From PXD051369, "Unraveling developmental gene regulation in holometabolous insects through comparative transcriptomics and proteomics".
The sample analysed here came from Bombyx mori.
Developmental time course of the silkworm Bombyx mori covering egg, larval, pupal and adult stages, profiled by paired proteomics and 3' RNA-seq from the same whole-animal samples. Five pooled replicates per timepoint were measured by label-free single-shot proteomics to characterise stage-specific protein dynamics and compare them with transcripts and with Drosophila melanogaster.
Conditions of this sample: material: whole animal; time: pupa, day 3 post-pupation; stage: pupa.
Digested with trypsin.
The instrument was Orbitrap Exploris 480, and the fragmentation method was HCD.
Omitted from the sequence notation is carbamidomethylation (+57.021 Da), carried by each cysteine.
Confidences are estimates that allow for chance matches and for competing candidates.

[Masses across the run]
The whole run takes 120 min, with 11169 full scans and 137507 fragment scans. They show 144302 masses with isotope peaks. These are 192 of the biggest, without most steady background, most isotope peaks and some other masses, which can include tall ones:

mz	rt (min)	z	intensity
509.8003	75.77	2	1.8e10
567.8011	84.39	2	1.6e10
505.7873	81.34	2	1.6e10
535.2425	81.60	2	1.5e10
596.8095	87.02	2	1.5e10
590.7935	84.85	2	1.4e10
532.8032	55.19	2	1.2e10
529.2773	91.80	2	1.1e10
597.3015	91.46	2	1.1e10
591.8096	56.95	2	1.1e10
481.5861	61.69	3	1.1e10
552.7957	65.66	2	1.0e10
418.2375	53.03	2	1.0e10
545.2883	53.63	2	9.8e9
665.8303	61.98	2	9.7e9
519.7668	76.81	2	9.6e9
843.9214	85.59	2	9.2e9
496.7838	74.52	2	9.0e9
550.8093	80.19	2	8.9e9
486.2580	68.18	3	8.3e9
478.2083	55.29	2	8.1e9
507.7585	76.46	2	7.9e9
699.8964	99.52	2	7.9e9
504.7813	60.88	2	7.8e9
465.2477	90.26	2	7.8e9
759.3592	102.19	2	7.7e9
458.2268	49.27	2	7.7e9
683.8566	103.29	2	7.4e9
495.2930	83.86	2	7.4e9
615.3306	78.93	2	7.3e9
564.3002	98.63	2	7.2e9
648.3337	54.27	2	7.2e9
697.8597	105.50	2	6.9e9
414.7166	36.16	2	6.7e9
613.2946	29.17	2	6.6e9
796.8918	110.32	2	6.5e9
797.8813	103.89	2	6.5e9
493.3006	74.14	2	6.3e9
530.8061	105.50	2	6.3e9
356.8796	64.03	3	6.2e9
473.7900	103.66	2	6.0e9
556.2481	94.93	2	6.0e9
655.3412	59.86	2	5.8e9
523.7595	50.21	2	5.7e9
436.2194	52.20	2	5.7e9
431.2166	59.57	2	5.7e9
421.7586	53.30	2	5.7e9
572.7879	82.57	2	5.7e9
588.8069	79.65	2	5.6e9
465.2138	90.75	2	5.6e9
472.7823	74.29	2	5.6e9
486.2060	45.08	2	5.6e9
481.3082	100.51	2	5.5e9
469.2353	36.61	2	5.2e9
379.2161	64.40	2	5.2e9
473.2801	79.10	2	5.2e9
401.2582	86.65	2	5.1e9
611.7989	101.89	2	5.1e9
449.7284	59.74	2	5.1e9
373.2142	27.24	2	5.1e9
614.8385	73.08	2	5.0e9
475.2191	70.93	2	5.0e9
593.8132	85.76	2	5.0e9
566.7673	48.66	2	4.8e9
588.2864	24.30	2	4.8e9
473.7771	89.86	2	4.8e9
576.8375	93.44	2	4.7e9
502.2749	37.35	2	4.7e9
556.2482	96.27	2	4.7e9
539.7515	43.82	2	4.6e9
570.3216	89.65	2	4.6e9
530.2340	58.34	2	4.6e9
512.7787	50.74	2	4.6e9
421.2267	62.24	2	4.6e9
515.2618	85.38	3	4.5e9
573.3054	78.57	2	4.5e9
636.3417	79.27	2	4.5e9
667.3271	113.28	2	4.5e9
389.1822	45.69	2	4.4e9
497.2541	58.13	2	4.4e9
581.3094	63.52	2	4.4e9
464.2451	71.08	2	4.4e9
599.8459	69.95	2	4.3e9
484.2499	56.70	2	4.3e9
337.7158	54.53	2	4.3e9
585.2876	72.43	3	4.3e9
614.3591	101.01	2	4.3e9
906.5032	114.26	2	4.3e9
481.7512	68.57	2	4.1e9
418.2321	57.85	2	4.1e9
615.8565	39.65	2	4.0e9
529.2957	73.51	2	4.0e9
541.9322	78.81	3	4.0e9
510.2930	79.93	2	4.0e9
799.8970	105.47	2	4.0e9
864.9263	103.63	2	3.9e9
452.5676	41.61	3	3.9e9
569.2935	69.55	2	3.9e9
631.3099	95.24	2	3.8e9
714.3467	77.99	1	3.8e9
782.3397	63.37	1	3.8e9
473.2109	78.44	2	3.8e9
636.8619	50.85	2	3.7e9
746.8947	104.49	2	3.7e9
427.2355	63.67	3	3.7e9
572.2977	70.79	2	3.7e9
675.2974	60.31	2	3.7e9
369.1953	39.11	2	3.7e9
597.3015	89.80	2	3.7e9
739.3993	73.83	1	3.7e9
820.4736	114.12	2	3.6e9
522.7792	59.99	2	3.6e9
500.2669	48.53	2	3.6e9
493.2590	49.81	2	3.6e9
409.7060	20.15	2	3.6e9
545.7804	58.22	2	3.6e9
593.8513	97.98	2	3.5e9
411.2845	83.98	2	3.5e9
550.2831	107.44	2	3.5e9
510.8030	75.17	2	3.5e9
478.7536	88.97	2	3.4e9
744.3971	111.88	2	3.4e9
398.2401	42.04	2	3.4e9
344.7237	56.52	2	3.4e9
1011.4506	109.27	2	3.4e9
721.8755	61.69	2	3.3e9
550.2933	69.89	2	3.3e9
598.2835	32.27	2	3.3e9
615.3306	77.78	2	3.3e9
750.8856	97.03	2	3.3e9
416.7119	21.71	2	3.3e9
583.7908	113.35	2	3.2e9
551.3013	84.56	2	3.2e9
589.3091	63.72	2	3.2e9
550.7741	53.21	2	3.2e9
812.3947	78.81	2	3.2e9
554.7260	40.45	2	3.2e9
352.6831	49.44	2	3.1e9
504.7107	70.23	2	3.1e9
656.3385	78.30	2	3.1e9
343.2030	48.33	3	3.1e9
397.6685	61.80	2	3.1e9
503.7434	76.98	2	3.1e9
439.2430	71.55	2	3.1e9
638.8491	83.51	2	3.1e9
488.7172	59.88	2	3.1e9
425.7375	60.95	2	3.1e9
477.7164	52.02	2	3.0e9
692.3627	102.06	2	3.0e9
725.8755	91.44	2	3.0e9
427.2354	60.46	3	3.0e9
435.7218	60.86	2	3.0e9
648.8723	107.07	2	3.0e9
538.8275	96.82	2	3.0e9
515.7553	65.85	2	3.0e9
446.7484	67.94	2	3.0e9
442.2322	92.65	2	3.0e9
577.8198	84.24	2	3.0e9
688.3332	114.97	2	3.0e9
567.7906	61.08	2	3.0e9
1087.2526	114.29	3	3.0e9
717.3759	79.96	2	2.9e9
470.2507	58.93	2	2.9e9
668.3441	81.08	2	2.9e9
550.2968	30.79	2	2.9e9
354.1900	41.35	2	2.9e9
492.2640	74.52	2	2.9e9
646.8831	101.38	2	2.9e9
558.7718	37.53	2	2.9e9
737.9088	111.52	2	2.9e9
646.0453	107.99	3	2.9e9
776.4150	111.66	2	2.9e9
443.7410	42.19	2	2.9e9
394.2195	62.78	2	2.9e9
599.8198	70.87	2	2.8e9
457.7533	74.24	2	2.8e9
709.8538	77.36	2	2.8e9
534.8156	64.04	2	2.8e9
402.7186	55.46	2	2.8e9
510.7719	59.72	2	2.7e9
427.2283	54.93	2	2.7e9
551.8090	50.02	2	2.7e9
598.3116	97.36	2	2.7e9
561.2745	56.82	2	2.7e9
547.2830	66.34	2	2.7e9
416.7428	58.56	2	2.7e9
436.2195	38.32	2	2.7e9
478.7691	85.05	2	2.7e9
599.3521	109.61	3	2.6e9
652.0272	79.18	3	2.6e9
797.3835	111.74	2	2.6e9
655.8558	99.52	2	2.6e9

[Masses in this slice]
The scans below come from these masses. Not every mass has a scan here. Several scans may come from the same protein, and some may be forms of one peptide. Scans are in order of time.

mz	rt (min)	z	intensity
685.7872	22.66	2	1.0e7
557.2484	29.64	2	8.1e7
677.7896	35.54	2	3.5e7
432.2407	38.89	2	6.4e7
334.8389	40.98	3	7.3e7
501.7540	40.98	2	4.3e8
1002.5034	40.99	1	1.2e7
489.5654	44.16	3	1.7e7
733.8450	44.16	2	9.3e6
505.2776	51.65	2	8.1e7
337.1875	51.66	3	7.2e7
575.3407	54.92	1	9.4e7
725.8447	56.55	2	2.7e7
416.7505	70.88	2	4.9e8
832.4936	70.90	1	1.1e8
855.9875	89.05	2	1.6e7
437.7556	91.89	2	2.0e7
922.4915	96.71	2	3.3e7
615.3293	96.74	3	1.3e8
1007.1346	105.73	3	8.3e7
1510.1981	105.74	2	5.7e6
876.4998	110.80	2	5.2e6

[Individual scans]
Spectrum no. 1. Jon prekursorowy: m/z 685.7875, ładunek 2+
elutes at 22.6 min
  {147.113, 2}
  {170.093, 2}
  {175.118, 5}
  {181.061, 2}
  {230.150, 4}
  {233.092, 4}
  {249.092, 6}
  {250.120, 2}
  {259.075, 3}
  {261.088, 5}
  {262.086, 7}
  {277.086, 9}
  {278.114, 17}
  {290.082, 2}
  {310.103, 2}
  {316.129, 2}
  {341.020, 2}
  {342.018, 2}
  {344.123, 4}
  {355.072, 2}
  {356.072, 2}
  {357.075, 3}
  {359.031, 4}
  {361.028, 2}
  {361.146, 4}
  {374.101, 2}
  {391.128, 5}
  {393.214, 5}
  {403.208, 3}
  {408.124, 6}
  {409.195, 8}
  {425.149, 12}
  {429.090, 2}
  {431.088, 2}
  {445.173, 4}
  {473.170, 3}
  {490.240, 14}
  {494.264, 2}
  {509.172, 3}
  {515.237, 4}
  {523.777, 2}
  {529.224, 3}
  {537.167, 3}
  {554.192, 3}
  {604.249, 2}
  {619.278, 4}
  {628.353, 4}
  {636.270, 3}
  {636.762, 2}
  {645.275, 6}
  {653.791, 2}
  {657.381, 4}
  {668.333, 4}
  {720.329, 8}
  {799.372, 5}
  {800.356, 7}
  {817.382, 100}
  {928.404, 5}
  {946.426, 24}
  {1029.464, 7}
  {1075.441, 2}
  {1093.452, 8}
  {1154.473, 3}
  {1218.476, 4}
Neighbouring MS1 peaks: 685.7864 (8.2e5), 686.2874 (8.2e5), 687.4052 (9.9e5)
Peak annotations: y(1) +R at 175.118 | y(3) +NN at 403.208 | y(4) +S at 490.240 | y(5) +E at 619.278 | y(6) +T at 720.329 | y(7) +P at 817.382 | y(7)^2+ at 409.195 | y(8) +E at 946.426 | y(9) +M(+15.99) at 1093.452 | y(10)^2+ +N at 604.249 | b(2) +YN at 278.114 | b(3) +M(+15.99) at 425.149 | b(4) +E at 554.192 | y(7)-H2O at 799.372 | y(7)-NH3 at 800.356 | y(8)-H2O at 928.404 | y(9)-CH4SO at 1029.464 | y(9)-H2O at 1075.441 | b(2)-NH3 at 261.088 | b(3)-NH3 at 408.124 | b(4)-NH3 at 537.167 | a(2) at 250.120 | parent-CH4SO^2+ at 653.791 | internal-M(+15.99)E-CO at 249.092 | internal-M(+15.99)E-H2O at 259.075 | internal-NM(+15.99) at 262.086 | internal-M(+15.99)E at 277.086 | internal-SNN at 316.129 | internal-NM(+15.99)E at 391.128 | internal-PTESN at 529.224
Likeliest peptide: YNM(+15.99)EPTESNNR
P(correct): 99%

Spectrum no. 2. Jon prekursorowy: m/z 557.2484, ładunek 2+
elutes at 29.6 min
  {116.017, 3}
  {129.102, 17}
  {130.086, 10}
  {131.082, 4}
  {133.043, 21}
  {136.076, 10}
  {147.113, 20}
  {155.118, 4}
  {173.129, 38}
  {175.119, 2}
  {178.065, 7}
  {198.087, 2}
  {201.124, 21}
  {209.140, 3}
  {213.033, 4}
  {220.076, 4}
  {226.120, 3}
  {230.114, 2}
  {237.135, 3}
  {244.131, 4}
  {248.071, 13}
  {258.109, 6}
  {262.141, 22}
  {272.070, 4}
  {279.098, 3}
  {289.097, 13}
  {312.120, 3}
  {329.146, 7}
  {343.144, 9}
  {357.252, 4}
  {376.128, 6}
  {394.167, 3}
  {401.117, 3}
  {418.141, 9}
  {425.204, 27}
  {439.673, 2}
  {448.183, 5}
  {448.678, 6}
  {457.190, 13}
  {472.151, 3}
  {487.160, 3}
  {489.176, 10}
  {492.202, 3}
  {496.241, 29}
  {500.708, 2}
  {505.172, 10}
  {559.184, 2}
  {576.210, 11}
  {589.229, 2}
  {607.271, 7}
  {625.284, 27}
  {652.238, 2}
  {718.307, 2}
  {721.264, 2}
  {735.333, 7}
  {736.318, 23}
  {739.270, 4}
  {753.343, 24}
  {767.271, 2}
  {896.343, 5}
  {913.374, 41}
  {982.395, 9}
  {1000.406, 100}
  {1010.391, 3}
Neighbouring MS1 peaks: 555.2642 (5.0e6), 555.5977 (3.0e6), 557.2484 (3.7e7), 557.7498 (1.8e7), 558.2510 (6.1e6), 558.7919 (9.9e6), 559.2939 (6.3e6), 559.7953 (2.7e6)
Peak annotations: y(1) +K at 147.113 | y(2) +D at 262.141 | y(3) +Y at 425.204 | y(4) +A at 496.241 | y(5) +E at 625.284 | y(6) +Q at 753.343 | y(7) +C at 913.374 | y(7)^2+ at 457.190 | y(8) +S at 1000.406 | y(8)^2+ at 500.708 | b(2) +IS at 201.124 | y(1)-H2O at 129.102 | y(1)-NH3 at 130.086 | y(2)-H2O at 244.131 | y(5)-H2O at 607.271 | y(6)-H2O at 735.333 | y(6)-NH3 at 736.318 | y(7)-NH3 at 896.343 | y(7)-H2O^2+ at 448.183 | y(7)-NH3^2+ at 448.678 | y(8)-H2O at 982.395 | b(3)-H2O at 343.144 | a(2) at 173.129 | internal-SC-CO at 220.076 | internal-QE-CO at 230.114 | internal-SC at 248.071 | internal-QE at 258.109 | internal-YD at 279.098 | internal-CQ at 289.097 | internal-QEA at 329.146 | internal-SCQ at 376.128 | internal-CQE at 418.141 | internal-CQEA at 489.176 | internal-SCQE at 505.172 | Imm-C(cam) at 133.043 | Imm-Y at 136.076
Likeliest peptide: ISCQEAYDK
P(correct): 99%

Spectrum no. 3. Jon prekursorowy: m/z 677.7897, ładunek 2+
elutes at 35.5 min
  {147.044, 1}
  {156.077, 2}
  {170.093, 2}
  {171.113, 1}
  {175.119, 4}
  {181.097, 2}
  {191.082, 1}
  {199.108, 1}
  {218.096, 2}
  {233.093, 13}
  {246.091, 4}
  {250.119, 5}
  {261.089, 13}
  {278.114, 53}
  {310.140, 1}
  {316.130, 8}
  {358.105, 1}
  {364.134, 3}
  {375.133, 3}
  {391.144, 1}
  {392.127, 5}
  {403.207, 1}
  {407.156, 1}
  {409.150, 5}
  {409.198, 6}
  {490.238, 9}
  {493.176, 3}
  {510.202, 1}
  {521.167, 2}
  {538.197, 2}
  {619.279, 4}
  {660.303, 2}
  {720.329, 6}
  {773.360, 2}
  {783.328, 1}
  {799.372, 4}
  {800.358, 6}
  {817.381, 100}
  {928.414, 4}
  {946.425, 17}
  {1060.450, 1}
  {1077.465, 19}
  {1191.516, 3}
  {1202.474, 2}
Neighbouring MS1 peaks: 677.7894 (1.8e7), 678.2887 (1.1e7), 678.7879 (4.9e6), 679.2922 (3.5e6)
Against scan 1, this peptide measures about 16.00 Da lighter. Recurring here: scan 1's y(1), y(3), y(4), y(5), y(6), y(7), y(7)^2+ and y(8). Shifted by that mass: scan 1's b(3) to 409.150, b(4) to 538.197, y(9) to 1077.465.
Peak annotations: y(1) +R at 175.119 | y(3) +NN at 403.207 | y(4) +S at 490.238 | y(5) +E at 619.279 | y(6) +T at 720.329 | y(7) +P at 817.381 | y(7)^2+ at 409.198 | y(8) +E at 946.425 | y(9) +M at 1077.465 | y(10) +N at 1191.516 | b(2) +YN at 278.114 | b(3) +M at 409.150 | b(4) +E at 538.197 | y(7)-H2O at 799.372 | y(7)-NH3 at 800.358 | y(8)-H2O at 928.414 | b(2)-NH3 at 261.089 | b(3)-H2O at 391.144 | b(3)-NH3 at 392.127 | b(4)-NH3 at 521.167 | a(2) at 250.119 | a(4) at 510.202 | internal-PT-CO at 171.113 | internal-PT-H2O at 181.097 | internal-PT at 199.108 | internal-NM-CO at 218.096 | internal-NM at 246.091 | internal-NME at 375.133
Likeliest peptide: YNMEPTESNNR
P(correct): 99%

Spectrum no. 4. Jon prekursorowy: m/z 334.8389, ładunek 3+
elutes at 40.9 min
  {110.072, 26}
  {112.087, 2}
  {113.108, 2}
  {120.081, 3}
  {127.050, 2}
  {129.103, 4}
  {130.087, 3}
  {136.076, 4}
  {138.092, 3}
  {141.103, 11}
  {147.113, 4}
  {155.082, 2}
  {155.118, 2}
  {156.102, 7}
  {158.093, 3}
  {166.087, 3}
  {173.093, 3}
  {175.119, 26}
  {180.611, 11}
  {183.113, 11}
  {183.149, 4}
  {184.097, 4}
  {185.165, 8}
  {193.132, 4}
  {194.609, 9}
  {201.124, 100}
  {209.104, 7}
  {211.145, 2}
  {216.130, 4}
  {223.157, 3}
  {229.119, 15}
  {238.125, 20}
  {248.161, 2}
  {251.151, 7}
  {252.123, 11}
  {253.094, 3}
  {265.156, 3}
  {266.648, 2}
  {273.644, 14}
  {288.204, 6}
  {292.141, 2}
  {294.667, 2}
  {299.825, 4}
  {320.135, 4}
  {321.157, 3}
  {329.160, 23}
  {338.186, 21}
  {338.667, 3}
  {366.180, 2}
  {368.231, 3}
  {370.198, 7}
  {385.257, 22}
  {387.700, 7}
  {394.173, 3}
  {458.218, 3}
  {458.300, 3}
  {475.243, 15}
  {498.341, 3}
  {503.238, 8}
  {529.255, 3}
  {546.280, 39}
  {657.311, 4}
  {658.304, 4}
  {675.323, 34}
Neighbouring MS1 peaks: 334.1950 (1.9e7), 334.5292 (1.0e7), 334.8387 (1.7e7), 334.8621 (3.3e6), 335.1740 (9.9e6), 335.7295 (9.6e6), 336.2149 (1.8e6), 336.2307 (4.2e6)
Peak annotations: y(1) +R at 175.119 | y(2) +Y at 338.186 | y(3) +H at 475.243 | y(3)^2+ at 238.125 | y(4) +A at 546.280 | y(4)^2+ at 273.644 | y(5) +E at 675.323 | y(6)^2+ +V at 387.700 | b(2) +DL at 229.119 | y(1)-NH3 at 158.093 | y(2)-NH3 at 321.157 | y(3)-NH3 at 458.218 | y(4)-NH3 at 529.255 | y(5)-H2O at 657.311 | a(2) at 201.124 | parent-NH3^3+ at 329.160 | internal-AH at 209.104 | Imm-H at 110.072 | Imm-R-NH3 at 112.087 | Imm-Y at 136.076
Likeliest peptide: DLVEAHYR
P(correct): 99%

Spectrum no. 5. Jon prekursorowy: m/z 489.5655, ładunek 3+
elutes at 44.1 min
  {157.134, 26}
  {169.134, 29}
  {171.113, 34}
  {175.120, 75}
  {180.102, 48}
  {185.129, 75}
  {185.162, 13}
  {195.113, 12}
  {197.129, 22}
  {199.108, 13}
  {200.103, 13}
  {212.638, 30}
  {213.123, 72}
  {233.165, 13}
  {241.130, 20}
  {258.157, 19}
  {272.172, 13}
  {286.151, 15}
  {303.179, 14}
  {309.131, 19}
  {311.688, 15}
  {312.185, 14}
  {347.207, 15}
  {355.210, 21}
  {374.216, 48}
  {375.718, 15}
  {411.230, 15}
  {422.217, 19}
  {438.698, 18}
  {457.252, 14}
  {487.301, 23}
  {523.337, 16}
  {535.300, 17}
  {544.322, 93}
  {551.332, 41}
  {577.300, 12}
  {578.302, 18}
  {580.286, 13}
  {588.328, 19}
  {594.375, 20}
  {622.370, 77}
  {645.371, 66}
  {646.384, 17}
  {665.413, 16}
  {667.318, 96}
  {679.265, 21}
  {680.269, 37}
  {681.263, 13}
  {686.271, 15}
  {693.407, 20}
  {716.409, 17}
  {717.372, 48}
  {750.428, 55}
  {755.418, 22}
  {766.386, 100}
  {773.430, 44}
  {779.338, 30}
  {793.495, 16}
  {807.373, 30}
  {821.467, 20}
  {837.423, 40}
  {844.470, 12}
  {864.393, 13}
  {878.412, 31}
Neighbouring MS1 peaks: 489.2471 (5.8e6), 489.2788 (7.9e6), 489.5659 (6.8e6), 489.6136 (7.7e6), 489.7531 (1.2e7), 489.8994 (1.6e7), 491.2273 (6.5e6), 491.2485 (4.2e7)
Peak annotations: y(3) +TYK at 411.230 | y(5) +CD at 686.271 | b(3) +GNH at 309.131 | b(4) +I at 422.217 | b(5) +L at 535.300
Likeliest peptide: GNHILVM(+15.99)CDTYK
P(correct): 90%
Further peaks fit a co-eluting peptide: TRPPVAAGATGLAQR [z=3] - y(1) at 175.120 | b(2) at 258.157 | y(2) at 303.179 | b(3) at 355.210 | y(3) at 374.216 | y(4) at 487.301 | y(5) at 544.322 | b(5) at 551.332 | b(6) at 622.370 | y(6) at 645.371 | b(7) at 693.407 | y(7) at 716.409 | b(8) at 750.428 | y(8) at 773.430 | b(9) at 821.467 | y(9) at 844.470

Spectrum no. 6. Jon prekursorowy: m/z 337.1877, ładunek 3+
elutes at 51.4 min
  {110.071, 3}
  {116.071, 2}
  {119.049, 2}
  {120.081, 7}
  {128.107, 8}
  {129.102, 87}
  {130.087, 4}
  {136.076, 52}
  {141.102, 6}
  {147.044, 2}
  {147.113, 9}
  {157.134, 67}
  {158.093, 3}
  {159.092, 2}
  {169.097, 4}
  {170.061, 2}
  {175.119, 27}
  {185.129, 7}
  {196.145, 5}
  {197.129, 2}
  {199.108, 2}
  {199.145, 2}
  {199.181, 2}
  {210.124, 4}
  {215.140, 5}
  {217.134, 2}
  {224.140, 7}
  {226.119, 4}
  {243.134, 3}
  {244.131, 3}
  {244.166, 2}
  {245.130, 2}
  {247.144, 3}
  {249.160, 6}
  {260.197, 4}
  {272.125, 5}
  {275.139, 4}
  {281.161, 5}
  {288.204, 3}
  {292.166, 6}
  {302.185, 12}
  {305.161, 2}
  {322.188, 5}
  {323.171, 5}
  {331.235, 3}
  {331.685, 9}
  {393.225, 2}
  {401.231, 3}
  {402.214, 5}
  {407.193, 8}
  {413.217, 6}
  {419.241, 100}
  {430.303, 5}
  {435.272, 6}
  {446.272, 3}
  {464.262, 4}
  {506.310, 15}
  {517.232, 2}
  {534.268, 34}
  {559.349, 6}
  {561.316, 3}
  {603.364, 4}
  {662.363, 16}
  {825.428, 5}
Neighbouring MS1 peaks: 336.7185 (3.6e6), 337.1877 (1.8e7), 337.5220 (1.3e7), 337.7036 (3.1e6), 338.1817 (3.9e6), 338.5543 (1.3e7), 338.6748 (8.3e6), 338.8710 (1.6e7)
Peak annotations: y(1) +R at 175.119 | y(2) +F at 322.188 | y(3) +P at 419.241 | y(3)^2+ at 210.124 | y(4) +D at 534.268 | y(5) +K at 662.363 | y(5)^2+ at 331.685 | y(6) +Y at 825.428 | y(6)^2+ at 413.217 | b(2) +AI at 185.129 | y(1)-NH3 at 158.093 | y(2)-NH3 at 305.161 | y(3)-H2O at 401.231 | y(3)-NH3 at 402.214 | y(5)-NH3^2+ at 323.171 | a(2) at 157.134 | internal-PF-CO at 217.134 | internal-KD at 244.131 | internal-PF at 245.130 | internal-YK at 292.166 | internal-YKD at 407.193 | Imm-F at 120.081 | Imm-Y at 136.076
Likeliest peptide: AIYKDPFR
P(correct): 99%

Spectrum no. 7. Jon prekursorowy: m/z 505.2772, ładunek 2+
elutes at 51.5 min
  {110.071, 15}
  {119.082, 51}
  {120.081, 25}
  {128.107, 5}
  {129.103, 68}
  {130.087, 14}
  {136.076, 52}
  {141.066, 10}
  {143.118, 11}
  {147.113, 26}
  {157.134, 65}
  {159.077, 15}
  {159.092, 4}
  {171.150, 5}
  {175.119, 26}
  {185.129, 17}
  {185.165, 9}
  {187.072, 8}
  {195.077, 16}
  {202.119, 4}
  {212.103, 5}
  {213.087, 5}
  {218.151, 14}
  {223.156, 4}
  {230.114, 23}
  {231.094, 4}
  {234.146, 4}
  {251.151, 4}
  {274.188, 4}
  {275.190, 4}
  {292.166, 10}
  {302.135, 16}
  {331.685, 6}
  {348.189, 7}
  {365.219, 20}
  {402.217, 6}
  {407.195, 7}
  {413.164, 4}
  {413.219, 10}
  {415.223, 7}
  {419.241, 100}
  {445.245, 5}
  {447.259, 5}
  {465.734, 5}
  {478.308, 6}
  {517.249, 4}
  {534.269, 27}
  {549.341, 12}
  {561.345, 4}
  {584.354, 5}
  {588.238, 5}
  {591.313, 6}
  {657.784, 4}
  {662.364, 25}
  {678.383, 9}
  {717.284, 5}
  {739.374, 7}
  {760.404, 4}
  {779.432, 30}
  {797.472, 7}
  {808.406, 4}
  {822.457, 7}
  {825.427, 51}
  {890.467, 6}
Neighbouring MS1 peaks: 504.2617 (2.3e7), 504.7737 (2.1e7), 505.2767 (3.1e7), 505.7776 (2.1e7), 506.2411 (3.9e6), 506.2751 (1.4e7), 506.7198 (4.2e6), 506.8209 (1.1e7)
Same neutral mass as scan 6, in a different charge state and at about the same time. The peaks in common include that scan's b(2), y(1), y(3), y(4), y(5), y(5)^2+, y(6) and y(6)^2+.
Peak annotations: y(1) +R at 175.119 | y(3) +PF at 419.241 | y(4) +D at 534.269 | y(5) +K at 662.364 | y(5)^2+ at 331.685 | y(6) +Y at 825.427 | y(6)^2+ at 413.219 | b(2) +AI at 185.129 | b(3) +Y at 348.189 | b(5) +KD at 591.313 | y(3)-NH3 at 402.217 | y(6)-NH3 at 808.406 | a(2) at 157.134 | internal-DP at 213.087 | internal-YK at 292.166 | internal-YKD at 407.195 | Imm-F at 120.081 | Imm-Y at 136.076
Likeliest peptide: AIYKDPFR
P(correct): 99%

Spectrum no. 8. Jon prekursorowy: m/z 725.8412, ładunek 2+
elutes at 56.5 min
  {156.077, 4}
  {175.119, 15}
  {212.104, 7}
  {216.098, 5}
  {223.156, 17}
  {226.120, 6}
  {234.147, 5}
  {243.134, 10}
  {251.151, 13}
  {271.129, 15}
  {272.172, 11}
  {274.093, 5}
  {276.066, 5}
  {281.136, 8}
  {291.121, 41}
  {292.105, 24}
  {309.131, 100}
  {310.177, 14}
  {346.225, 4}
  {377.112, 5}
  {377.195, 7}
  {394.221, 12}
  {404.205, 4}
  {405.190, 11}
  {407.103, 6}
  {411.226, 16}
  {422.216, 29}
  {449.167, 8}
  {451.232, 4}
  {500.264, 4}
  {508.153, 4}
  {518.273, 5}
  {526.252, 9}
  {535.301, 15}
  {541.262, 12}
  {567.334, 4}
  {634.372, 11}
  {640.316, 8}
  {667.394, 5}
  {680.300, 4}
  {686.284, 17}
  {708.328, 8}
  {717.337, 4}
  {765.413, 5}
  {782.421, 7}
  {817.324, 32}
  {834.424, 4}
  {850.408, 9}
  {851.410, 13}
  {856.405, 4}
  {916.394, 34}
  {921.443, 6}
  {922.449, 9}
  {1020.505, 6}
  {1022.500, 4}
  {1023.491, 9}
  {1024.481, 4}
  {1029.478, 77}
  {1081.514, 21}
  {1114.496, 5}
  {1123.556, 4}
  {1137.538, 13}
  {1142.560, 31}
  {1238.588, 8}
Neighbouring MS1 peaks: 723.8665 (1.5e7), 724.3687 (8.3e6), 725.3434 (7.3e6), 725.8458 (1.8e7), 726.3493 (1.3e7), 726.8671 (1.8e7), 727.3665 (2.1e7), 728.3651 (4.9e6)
Compared with scan 5, the neutral mass is about 16.01 Da lighter. The peaks in common include that scan's b(3), b(4), b(5), y(3) and y(5).
Peak annotations: y(2) +YK at 310.177 | y(3) +T at 411.226 | y(4) +D at 526.252 | y(5) +C at 686.284 | y(6) +M at 817.324 | y(7) +V at 916.394 | y(8) +L at 1029.478 | y(9) +I at 1142.560 | y(10)^2+ +H at 640.316 | b(3) +GNH at 309.131 | b(4) +I at 422.216 | b(5) +L at 535.301 | b(6) +V at 634.372 | b(7) +M at 765.413 | b(3)-H2O at 291.121 | b(3)-NH3 at 292.105 | b(4)-H2O at 404.205 | b(4)-NH3 at 405.190 | b(5)-NH3 at 518.273 | a(3) at 281.136 | a(4) at 394.221 | parent-NH3^2+ at 717.337 | internal-HI-CO at 223.156 | internal-HI at 251.151 | internal-CD at 276.066 | internal-CDT at 377.112 | internal-MCDT at 508.153
Likeliest peptide: GNHILVMCDTYK
P(correct): 90%
Further peaks fit a co-eluting peptide: NPTNTAGLNDFER [z=2] - y(1) at 175.119 | b(2) at 212.104 | y(3) at 451.232 | y(5) at 680.300 | y(7) at 850.408 | y(8) at 921.443 | y(9) at 1022.500

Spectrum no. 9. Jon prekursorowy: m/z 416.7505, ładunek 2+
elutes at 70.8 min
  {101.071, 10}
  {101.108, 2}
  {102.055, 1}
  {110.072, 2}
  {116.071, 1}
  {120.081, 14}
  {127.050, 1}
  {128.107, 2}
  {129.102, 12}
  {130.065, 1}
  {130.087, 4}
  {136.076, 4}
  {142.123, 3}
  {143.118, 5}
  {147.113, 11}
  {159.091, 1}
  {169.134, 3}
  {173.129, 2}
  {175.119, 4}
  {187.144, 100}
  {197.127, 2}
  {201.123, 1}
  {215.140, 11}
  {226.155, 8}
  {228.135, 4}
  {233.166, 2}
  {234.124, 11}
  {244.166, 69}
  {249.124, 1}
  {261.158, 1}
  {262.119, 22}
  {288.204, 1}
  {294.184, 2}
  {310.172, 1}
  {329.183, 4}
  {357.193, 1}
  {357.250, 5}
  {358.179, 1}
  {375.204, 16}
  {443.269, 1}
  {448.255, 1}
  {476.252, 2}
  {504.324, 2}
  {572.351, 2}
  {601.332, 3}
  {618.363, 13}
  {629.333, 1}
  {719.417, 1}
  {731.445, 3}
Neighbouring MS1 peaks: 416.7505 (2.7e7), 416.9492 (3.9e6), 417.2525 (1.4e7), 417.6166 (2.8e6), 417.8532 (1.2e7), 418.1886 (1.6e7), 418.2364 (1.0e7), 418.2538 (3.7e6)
Peak annotations: y(1) +K at 147.113 | y(2) +P at 244.166 | y(3) +I at 357.250 | y(4) +F at 504.324 | y(5) +N at 618.363 | y(6) +L at 731.445 | b(2) +TL at 215.140 | b(3) +N at 329.183 | b(4) +F at 476.252 | y(1)-H2O at 129.102 | y(1)-NH3 at 130.087 | y(2)-H2O at 226.155 | y(5)-NH3 at 601.332 | b(2)-H2O at 197.127 | a(2) at 187.144 | a(4) at 448.255 | internal-LN at 228.135 | internal-NF-CO at 234.124 | internal-NF at 262.119 | internal-LNF at 375.204 | Imm-K at 101.108 | Imm-F at 120.081
Likeliest peptide: TLNFIPK
P(correct): 99%

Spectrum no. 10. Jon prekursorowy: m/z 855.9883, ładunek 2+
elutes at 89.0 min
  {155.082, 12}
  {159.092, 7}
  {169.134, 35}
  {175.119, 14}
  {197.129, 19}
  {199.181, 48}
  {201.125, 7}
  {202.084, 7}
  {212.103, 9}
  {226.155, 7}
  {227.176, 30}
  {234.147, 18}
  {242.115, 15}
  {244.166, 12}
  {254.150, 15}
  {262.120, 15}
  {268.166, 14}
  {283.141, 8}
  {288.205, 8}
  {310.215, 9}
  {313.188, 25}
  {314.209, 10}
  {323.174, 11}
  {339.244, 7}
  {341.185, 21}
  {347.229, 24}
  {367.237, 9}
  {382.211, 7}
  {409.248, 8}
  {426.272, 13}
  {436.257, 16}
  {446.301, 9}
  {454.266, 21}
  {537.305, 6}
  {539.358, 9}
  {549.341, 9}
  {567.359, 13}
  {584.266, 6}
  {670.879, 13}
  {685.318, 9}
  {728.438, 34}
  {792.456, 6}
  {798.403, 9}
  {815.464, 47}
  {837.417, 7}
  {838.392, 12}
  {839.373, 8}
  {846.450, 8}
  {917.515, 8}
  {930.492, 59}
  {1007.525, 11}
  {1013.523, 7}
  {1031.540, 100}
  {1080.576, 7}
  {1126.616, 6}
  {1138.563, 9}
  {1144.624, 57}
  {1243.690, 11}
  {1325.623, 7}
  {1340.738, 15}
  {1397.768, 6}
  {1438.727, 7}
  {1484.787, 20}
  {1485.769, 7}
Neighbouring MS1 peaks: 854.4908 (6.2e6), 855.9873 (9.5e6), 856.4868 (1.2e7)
Peak annotations: y(2) +SK at 234.147 | y(3) +L at 347.229 | y(4) +V at 446.301 | y(7) +PNA at 728.438 | y(8) +S at 815.464 | y(9) +N(+0.98) at 930.492 | y(10) +T at 1031.540 | y(11) +L at 1144.624 | y(12) +V at 1243.690 | y(13) +P at 1340.738 | y(13)^2+ at 670.879 | y(14) +G at 1397.768 | y(15) +S at 1484.787 | b(2) +IL at 227.176 | b(3) +S at 314.209 | b(6) +GPV at 567.359 | y(10)-H2O at 1013.523 | y(11)-H2O at 1126.616 | b(6)-H2O at 549.341 | a(2) at 199.181 | a(6) at 539.358 | internal-GP at 155.082 | internal-PV-CO at 169.134 | internal-PV at 197.129 | internal-LS at 201.125 | internal-PN at 212.103 | internal-SGP at 242.115 | internal-GPV at 254.150 | internal-PNA at 283.141 | internal-PVL at 310.215 | internal-SGPV at 341.185 | internal-GPVL at 367.237 | internal-PNAV at 382.211
Likeliest peptide: ILSGPVLTN(+0.98)SPNAVLSK
P(correct): 99%

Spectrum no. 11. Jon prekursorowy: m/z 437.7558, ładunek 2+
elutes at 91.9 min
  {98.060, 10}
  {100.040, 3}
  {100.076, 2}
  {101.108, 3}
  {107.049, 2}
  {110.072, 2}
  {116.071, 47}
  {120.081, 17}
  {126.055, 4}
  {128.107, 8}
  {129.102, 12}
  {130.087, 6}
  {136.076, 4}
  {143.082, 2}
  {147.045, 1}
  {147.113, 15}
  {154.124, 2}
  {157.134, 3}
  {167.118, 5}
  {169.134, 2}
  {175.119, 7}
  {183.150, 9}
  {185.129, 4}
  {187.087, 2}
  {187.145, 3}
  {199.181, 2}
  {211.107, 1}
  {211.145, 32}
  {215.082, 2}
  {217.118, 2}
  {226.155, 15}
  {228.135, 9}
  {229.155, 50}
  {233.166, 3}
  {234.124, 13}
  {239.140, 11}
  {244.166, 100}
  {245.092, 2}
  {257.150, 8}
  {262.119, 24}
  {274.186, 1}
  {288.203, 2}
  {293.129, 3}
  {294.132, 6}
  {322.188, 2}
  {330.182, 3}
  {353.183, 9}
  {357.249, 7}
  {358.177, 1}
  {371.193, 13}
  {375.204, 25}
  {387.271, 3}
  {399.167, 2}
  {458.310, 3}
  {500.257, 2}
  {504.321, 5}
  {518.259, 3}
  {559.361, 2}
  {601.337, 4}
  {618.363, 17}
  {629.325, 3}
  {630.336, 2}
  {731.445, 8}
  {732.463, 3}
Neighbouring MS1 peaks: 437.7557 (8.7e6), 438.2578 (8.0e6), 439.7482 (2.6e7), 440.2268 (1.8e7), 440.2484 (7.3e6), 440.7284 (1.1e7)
Compared with scan 9, the neutral mass is about 42.01 Da heavier. Shared peaks include that scan's y(1), y(2), y(3), y(4), y(5) and y(6). Moved by the same mass: scan 9's b(2) to 257.150, b(3) to 371.193, b(4) to 518.259.
Peak annotations: y(1) +K at 147.113 | y(2) +P at 244.166 | y(3) +I at 357.249 | y(4) +F at 504.321 | y(5) +N at 618.363 | y(6) +L at 731.445 | b(2) +(+42.01)-TL at 257.150 | b(3) +N at 371.193 | b(4) +F at 518.259 | y(1)-H2O at 129.102 | y(1)-NH3 at 130.087 | y(2)-H2O at 226.155 | y(5)-NH3 at 601.337 | b(2)-H2O at 239.140 | b(3)-H2O at 353.183 | b(4)-H2O at 500.257 | a(1) at 116.071 | a(2) at 229.155 | internal-IP-CO at 183.150 | internal-IP at 211.145 | internal-LN at 228.135 | internal-NF-CO at 234.124 | internal-NF at 262.119 | internal-LNF at 375.204 | Imm-K at 101.108 | Imm-F at 120.081
Likeliest peptide: (+42.01)-TLNFIPK
P(correct): 90%

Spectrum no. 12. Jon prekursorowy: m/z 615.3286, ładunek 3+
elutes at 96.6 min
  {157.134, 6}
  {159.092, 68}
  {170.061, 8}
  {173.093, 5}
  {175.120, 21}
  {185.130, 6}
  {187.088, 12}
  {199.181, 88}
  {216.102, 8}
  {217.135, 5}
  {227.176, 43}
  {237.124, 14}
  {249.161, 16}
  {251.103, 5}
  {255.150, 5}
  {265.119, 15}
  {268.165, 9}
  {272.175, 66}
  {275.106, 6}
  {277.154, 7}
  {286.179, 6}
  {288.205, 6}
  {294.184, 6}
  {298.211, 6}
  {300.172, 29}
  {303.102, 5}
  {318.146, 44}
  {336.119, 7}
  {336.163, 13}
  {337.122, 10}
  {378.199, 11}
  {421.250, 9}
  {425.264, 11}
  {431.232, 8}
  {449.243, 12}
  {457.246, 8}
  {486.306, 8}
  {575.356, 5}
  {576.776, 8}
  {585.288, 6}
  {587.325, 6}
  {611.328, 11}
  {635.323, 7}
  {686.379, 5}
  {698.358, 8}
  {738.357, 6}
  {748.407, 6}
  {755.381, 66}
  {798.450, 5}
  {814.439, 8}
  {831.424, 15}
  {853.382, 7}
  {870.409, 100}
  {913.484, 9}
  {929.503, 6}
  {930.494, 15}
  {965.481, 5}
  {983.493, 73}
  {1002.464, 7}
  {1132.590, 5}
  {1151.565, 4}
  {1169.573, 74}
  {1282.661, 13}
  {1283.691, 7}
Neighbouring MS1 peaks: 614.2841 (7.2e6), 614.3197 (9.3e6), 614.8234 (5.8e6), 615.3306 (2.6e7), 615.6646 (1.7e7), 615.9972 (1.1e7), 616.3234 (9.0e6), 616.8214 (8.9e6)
Peak annotations: y(1) +R at 175.120 | y(2) +L at 288.205 | y(3) +H at 425.264 | y(5) +GE at 611.328 | y(6) +S at 698.358 | y(7) +G at 755.381 | y(7)^2+ at 378.199 | y(8) +D at 870.409 | y(9) +I at 983.493 | y(10) +W at 1169.573 | y(10)^2+ at 585.288 | y(11) +I at 1282.661 | b(2) +IL at 227.176 | b(3) +A at 298.211 | y(7)-NH3 at 738.357 | y(8)-NH3 at 853.382 | y(9)-H2O at 965.481 | y(10)-H2O at 1151.565 | y(10)-NH3^2+ at 576.776 | a(2) at 199.181 | internal-LA-CO at 157.134 | internal-AT at 173.093 | internal-LA at 185.130 | internal-TY-CO at 237.124 | internal-YI-CO at 249.161 | internal-TY at 265.119 | internal-LAT-H2O at 268.165 | internal-IW-CO at 272.175 | internal-YI at 277.154 | internal-LAT at 286.179 | internal-IW at 300.172 | internal-LATY at 449.243 | Imm-W at 159.092
Likeliest peptide: ILATYIWIDGSGEHLR
P(correct): 99%

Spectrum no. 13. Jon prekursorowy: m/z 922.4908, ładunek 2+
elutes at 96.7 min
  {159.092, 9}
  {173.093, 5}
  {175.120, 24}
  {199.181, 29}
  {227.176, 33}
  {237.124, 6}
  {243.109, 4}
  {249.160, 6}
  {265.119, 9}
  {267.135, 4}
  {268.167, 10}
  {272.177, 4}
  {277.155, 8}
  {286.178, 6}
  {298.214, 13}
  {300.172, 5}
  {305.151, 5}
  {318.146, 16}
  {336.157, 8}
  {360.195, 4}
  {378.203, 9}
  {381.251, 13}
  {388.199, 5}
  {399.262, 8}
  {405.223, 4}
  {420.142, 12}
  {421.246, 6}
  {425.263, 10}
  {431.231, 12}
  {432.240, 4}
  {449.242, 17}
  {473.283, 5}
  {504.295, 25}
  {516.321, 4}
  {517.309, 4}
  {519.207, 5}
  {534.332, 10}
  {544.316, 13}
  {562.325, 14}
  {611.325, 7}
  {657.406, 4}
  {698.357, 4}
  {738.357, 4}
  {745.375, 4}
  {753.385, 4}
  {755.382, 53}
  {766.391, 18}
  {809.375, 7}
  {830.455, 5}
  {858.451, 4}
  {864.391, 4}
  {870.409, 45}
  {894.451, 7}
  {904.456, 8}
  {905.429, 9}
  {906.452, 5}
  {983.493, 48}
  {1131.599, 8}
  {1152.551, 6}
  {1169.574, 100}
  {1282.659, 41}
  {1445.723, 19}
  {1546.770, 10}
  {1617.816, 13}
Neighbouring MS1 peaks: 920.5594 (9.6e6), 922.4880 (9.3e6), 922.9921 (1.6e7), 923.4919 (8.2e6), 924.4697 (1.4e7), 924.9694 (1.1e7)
Same neutral mass as scan 12, at another charge and at about the same time. Shared peaks include scan 12's y(3), y(5), y(6), y(7), y(8), y(9), y(10) and y(11).
Peak annotations: y(1) +R at 175.120 | y(3) +HL at 425.263 | y(5) +GE at 611.325 | y(6) +S at 698.357 | y(7) +G at 755.382 | y(8) +D at 870.409 | y(9) +I at 983.493 | y(10) +W at 1169.574 | y(11) +I at 1282.659 | y(12) +Y at 1445.723 | y(13) +T at 1546.770 | y(14) +A at 1617.816 | b(2) +IL at 227.176 | b(3) +A at 298.214 | b(4) +T at 399.262 | b(5) +Y at 562.325 | y(7)-NH3 at 738.357 | y(10)-NH3 at 1152.551 | b(4)-H2O at 381.251 | b(5)-H2O at 544.316 | b(6)-H2O at 657.406 | a(2) at 199.181 | a(5) at 534.332 | internal-AT at 173.093 | internal-TY-CO at 237.124 | internal-YI-CO at 249.160 | internal-TY at 265.119 | internal-LAT-H2O at 268.167 | internal-IW-CO at 272.177 | internal-YI at 277.155 | internal-LAT at 286.178 | internal-IW at 300.172 | internal-ATY-H2O at 318.146 | internal-ATY at 336.157 | internal-TYI-H2O at 360.195 | internal-TYI at 378.203 | internal-LATY at 449.242 | Imm-W at 159.092
Likeliest peptide: ILATYIWIDGSGEHLR
P(correct): 99%

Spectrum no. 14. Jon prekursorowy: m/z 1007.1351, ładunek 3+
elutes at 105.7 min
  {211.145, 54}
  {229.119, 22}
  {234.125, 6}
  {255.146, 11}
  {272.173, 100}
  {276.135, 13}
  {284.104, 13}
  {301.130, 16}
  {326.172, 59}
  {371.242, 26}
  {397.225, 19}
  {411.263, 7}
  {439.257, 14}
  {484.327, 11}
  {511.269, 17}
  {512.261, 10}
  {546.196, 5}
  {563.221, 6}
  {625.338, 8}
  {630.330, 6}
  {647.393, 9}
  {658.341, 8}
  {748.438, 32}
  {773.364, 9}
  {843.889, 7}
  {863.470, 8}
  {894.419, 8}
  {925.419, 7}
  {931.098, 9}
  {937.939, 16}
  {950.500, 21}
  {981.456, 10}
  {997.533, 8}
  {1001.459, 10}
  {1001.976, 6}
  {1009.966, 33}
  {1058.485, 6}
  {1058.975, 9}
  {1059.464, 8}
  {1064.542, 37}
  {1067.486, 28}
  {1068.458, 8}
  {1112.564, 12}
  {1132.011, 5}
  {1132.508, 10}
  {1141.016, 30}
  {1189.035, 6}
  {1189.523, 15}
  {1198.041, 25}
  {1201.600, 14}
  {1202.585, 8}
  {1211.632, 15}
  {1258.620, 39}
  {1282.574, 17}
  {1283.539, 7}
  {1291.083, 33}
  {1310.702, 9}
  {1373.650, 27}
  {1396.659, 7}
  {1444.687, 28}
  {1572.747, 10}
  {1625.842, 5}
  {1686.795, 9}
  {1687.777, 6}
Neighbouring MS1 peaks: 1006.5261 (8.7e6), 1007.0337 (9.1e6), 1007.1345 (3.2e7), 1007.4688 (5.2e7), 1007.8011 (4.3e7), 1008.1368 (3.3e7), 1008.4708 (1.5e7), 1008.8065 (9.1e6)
Peak annotations: y(2) +PR at 272.173 | y(3) +V at 371.242 | y(4) +L at 484.327 | y(5) +Y at 647.393 | y(6) +T at 748.438 | y(7) +D at 863.470 | y(8) +S at 950.500 | y(9) +N at 1064.542 | y(10) +H at 1201.600 | y(11) +G at 1258.620 | y(12) +D at 1373.650 | y(13) +A at 1444.687 | y(14) +Q at 1572.747 | y(15) +N at 1686.795 | y(16)^2+ +T at 894.419 | y(17)^2+ +S at 937.939 | y(18)^2+ +S at 981.456 | y(19)^2+ +G at 1009.966 | y(20)^2+ +D at 1067.486 | y(21)^2+ +F at 1141.016 | y(22)^2+ +N at 1198.041 | y(23)^2+ +W at 1291.083 | y(25)^3+ +PI at 931.098 | b(2) +DL at 229.119 | b(3) +P at 326.172 | b(4) +I at 439.257 | b(5) +W at 625.338 | y(2)-NH3 at 255.146 | y(20)-NH3^2+ at 1058.975 | y(21)-H2O^2+ at 1132.011 | y(21)-NH3^2+ at 1132.508 | y(22)-H2O^2+ at 1189.035 | y(22)-NH3^2+ at 1189.523 | y(23)-NH3^2+ at 1282.574 | a(4) at 411.263 | internal-LP at 211.145 | internal-WN at 301.130 | internal-PIW at 397.225 | internal-PIWN at 511.269 | internal-PIWNF at 658.341 | internal-PIWNFD at 773.364
Likeliest peptide: DLPIWNFDGSSTNQADGHNSDTYLVPR
P(correct): 99%

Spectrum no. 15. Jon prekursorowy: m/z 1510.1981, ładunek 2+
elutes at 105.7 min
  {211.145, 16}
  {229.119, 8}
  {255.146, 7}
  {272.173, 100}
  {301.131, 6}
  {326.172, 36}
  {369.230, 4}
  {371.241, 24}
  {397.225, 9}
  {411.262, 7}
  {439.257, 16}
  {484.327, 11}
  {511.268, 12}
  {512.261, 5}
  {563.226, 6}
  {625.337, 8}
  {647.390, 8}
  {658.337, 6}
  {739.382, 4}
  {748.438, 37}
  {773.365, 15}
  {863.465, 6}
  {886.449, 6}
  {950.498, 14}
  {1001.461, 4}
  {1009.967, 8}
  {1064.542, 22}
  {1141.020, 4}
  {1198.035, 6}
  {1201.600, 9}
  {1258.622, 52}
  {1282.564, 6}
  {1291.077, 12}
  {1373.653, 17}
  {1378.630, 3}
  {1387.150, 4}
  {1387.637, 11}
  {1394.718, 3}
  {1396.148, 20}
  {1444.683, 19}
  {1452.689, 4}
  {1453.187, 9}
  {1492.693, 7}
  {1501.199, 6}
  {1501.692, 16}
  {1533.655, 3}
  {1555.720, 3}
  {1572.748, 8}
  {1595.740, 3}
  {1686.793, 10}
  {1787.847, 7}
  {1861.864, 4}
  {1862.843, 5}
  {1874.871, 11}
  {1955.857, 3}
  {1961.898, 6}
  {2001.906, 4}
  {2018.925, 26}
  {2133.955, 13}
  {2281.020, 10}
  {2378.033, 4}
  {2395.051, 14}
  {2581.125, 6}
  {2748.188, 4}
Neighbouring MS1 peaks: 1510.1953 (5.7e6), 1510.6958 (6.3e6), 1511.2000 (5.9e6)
The same neutral mass as scan 14, at another charge and at about the same time. Shared peaks include that scan's y(12), y(13), y(14), y(15), y(19)^2+, y(21)^2+, y(22)^2+ and y(23)^2+.
Peak annotations: y(2) +PR at 272.173 | y(3) +V at 371.241 | y(4) +L at 484.327 | y(5) +Y at 647.390 | y(6) +T at 748.438 | y(7) +D at 863.465 | y(8) +S at 950.498 | y(9) +N at 1064.542 | y(10) +H at 1201.600 | y(11) +G at 1258.622 | y(12) +D at 1373.653 | y(13) +A at 1444.683 | y(14) +Q at 1572.748 | y(15) +N at 1686.793 | y(16) +T at 1787.847 | y(17) +S at 1874.871 | y(18) +S at 1961.898 | y(19) +G at 2018.925 | y(19)^2+ at 1009.967 | y(20) +D at 2133.955 | y(21) +F at 2281.020 | y(21)^2+ at 1141.020 | y(22) +N at 2395.051 | y(22)^2+ at 1198.035 | y(23) +W at 2581.125 | y(23)^2+ at 1291.077 | y(25)^2+ +PI at 1396.148 | y(26)^2+ +L at 1452.689 | b(2) +DL at 229.119 | b(3) +P at 326.172 | b(4) +I at 439.257 | b(5) +W at 625.337 | b(6) +N at 739.382 | b(7) +F at 886.449 | b(18) at 1955.857 | y(2)-NH3 at 255.146 | y(14)-NH3 at 1555.720 | y(19)-NH3 at 2001.906 | y(22)-NH3 at 2378.033 | y(23)-NH3^2+ at 1282.564 | y(25)-H2O^2+ at 1387.150 | y(25)-NH3^2+ at 1387.637 | a(4) at 411.262 | parent-H2O^2+ at 1501.199 | parent-NH3^2+ at 1501.692 | internal-LP at 211.145 | internal-WN at 301.131 | internal-PIW at 397.225 | internal-PIWN at 511.268 | internal-WNFD at 563.226 | internal-PIWNF at 658.337 | internal-PIWNFD at 773.365 | y(26)^2+ M+1 at 1453.187
Likeliest peptide: DLPIWNFDGSSTNQADGHNSDTYLVPR
P(correct): 99%

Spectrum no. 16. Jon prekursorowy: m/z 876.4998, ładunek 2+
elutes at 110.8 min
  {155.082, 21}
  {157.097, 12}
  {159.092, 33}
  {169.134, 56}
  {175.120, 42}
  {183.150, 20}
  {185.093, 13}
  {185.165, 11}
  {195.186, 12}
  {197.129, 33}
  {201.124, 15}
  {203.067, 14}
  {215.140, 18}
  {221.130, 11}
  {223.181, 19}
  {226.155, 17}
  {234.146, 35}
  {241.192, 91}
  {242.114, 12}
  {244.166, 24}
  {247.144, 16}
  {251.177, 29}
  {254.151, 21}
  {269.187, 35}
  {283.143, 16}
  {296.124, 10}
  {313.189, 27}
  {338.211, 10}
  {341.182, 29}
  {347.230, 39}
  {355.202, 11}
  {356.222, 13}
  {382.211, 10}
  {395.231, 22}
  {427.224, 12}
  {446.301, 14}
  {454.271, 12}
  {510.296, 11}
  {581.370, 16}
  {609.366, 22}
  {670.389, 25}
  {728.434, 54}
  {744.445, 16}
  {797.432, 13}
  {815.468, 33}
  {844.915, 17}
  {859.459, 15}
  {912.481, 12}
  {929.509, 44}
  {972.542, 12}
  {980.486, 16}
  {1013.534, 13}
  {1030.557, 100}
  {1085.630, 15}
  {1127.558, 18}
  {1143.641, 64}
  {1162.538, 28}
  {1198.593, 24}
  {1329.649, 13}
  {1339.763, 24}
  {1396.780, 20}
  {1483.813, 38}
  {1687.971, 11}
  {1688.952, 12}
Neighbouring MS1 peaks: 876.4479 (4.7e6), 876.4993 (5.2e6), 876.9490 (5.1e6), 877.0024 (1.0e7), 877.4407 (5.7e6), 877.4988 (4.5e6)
Compared with scan 10, this peptide measures about 41.02 Da heavier. The peaks in common include that scan's y(2), y(3), y(4), y(7) and y(8).
Peak annotations: y(2) +SK at 234.146 | y(3) +L at 347.230 | y(4) +V at 446.301 | y(7) +PNA at 728.434 | y(8) +S at 815.468 | y(9) +N at 929.509 | y(10) +T at 1030.557 | y(11) +L at 1143.641 | y(13) +PV at 1339.763 | y(13)^2+ at 670.389 | y(14) +G at 1396.780 | y(15) +S at 1483.813 | b(2) +(+42.01)-IL at 269.187 | b(3) +S at 356.222 | b(5) +GP at 510.296 | b(6) +V at 609.366 | y(9)-NH3 at 912.481 | y(10)-NH3 at 1013.534 | b(2)-H2O at 251.177 | b(3)-H2O at 338.211 | b(4)-H2O at 395.231 | a(2) at 241.192 | a(6) at 581.370 | internal-GP at 155.082 | internal-SP-CO at 157.097 | internal-PV-CO at 169.134 | internal-SP at 185.093 | internal-PV at 197.129 | internal-LS at 201.124 | internal-LT at 215.140 | internal-SGP at 242.114 | internal-GPV at 254.151 | internal-PNA at 283.143 | internal-SGPV at 341.182 | internal-LSGP at 355.202 | internal-PNAV at 382.211
Likeliest peptide: (+42.01)-ILSGPVLTNSPNAVLSK
P(correct): 65%

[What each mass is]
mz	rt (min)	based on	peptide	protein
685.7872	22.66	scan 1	YNM(+15.99)EPTESNNR	Glutamine synthetase (A0A8R2DLY4)
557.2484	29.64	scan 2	ISCQEAYDK	Glutamine synthetase (A0A8R2DLY4)
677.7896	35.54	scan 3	YNMEPTESNNR	Glutamine synthetase (A0A8R2DLY4)
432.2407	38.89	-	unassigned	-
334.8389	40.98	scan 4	DLVEAHYR	Glutamine synthetase (A0A8R2DLY4)
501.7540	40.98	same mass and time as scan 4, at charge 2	DLVEAHYR	Glutamine synthetase (A0A8R2DLY4)
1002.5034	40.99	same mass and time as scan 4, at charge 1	DLVEAHYR	Glutamine synthetase (A0A8R2DLY4)
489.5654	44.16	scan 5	GNHILVM(+15.99)CDTYK	Glutamine synthetase (A0A8R2DLY4)
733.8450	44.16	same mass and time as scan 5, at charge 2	GNHILVM(+15.99)CDTYK	Glutamine synthetase (A0A8R2DLY4)
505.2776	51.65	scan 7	AIYKDPFR	Glutamine synthetase (A0A8R2DLY4)
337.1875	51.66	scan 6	AIYKDPFR	Glutamine synthetase (A0A8R2DLY4)
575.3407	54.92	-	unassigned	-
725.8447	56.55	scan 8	GNHILVMCDTYK	Glutamine synthetase (A0A8R2DLY4)
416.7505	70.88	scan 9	TLNFIPK	Glutamine synthetase (A0A8R2DLY4)
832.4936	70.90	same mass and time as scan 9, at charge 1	TLNFIPK	Glutamine synthetase (A0A8R2DLY4)
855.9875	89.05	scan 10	ILSGPVLTN(+0.98)SPNAVLSK	Glutamine synthetase (A0A8R2DLY4)
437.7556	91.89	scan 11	(+42.01)-TLNFIPK	Glutamine synthetase (A0A8R2DLY4)
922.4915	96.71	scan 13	ILATYIWIDGSGEHLR	Glutamine synthetase (A0A8R2DLY4)
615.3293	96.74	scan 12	ILATYIWIDGSGEHLR	Glutamine synthetase (A0A8R2DLY4)
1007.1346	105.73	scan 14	DLPIWNFDGSSTNQADGHNSDTYLVPR	Glutamine synthetase (A0A8R2DLY4)
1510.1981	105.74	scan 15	DLPIWNFDGSSTNQADGHNSDTYLVPR	Glutamine synthetase (A0A8R2DLY4)
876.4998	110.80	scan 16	(+42.01)-ILSGPVLTNSPNAVLSK (uncertain)	Glutamine synthetase (A0A8R2DLY4), if the peptide is right

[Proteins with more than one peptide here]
- Scans 1, 2, 3, 4, 5, 6, 7, 8, 9, 10, 11, 12, 13, 14 and 15: 9 peptides of Glutamine synthetase (A0A8R2DLY4). These scans cover residues 15-31, 47-62, 67-73, 140-174, 176-207 and 258-265 of its 446 residues. Scan 16 may belong here too.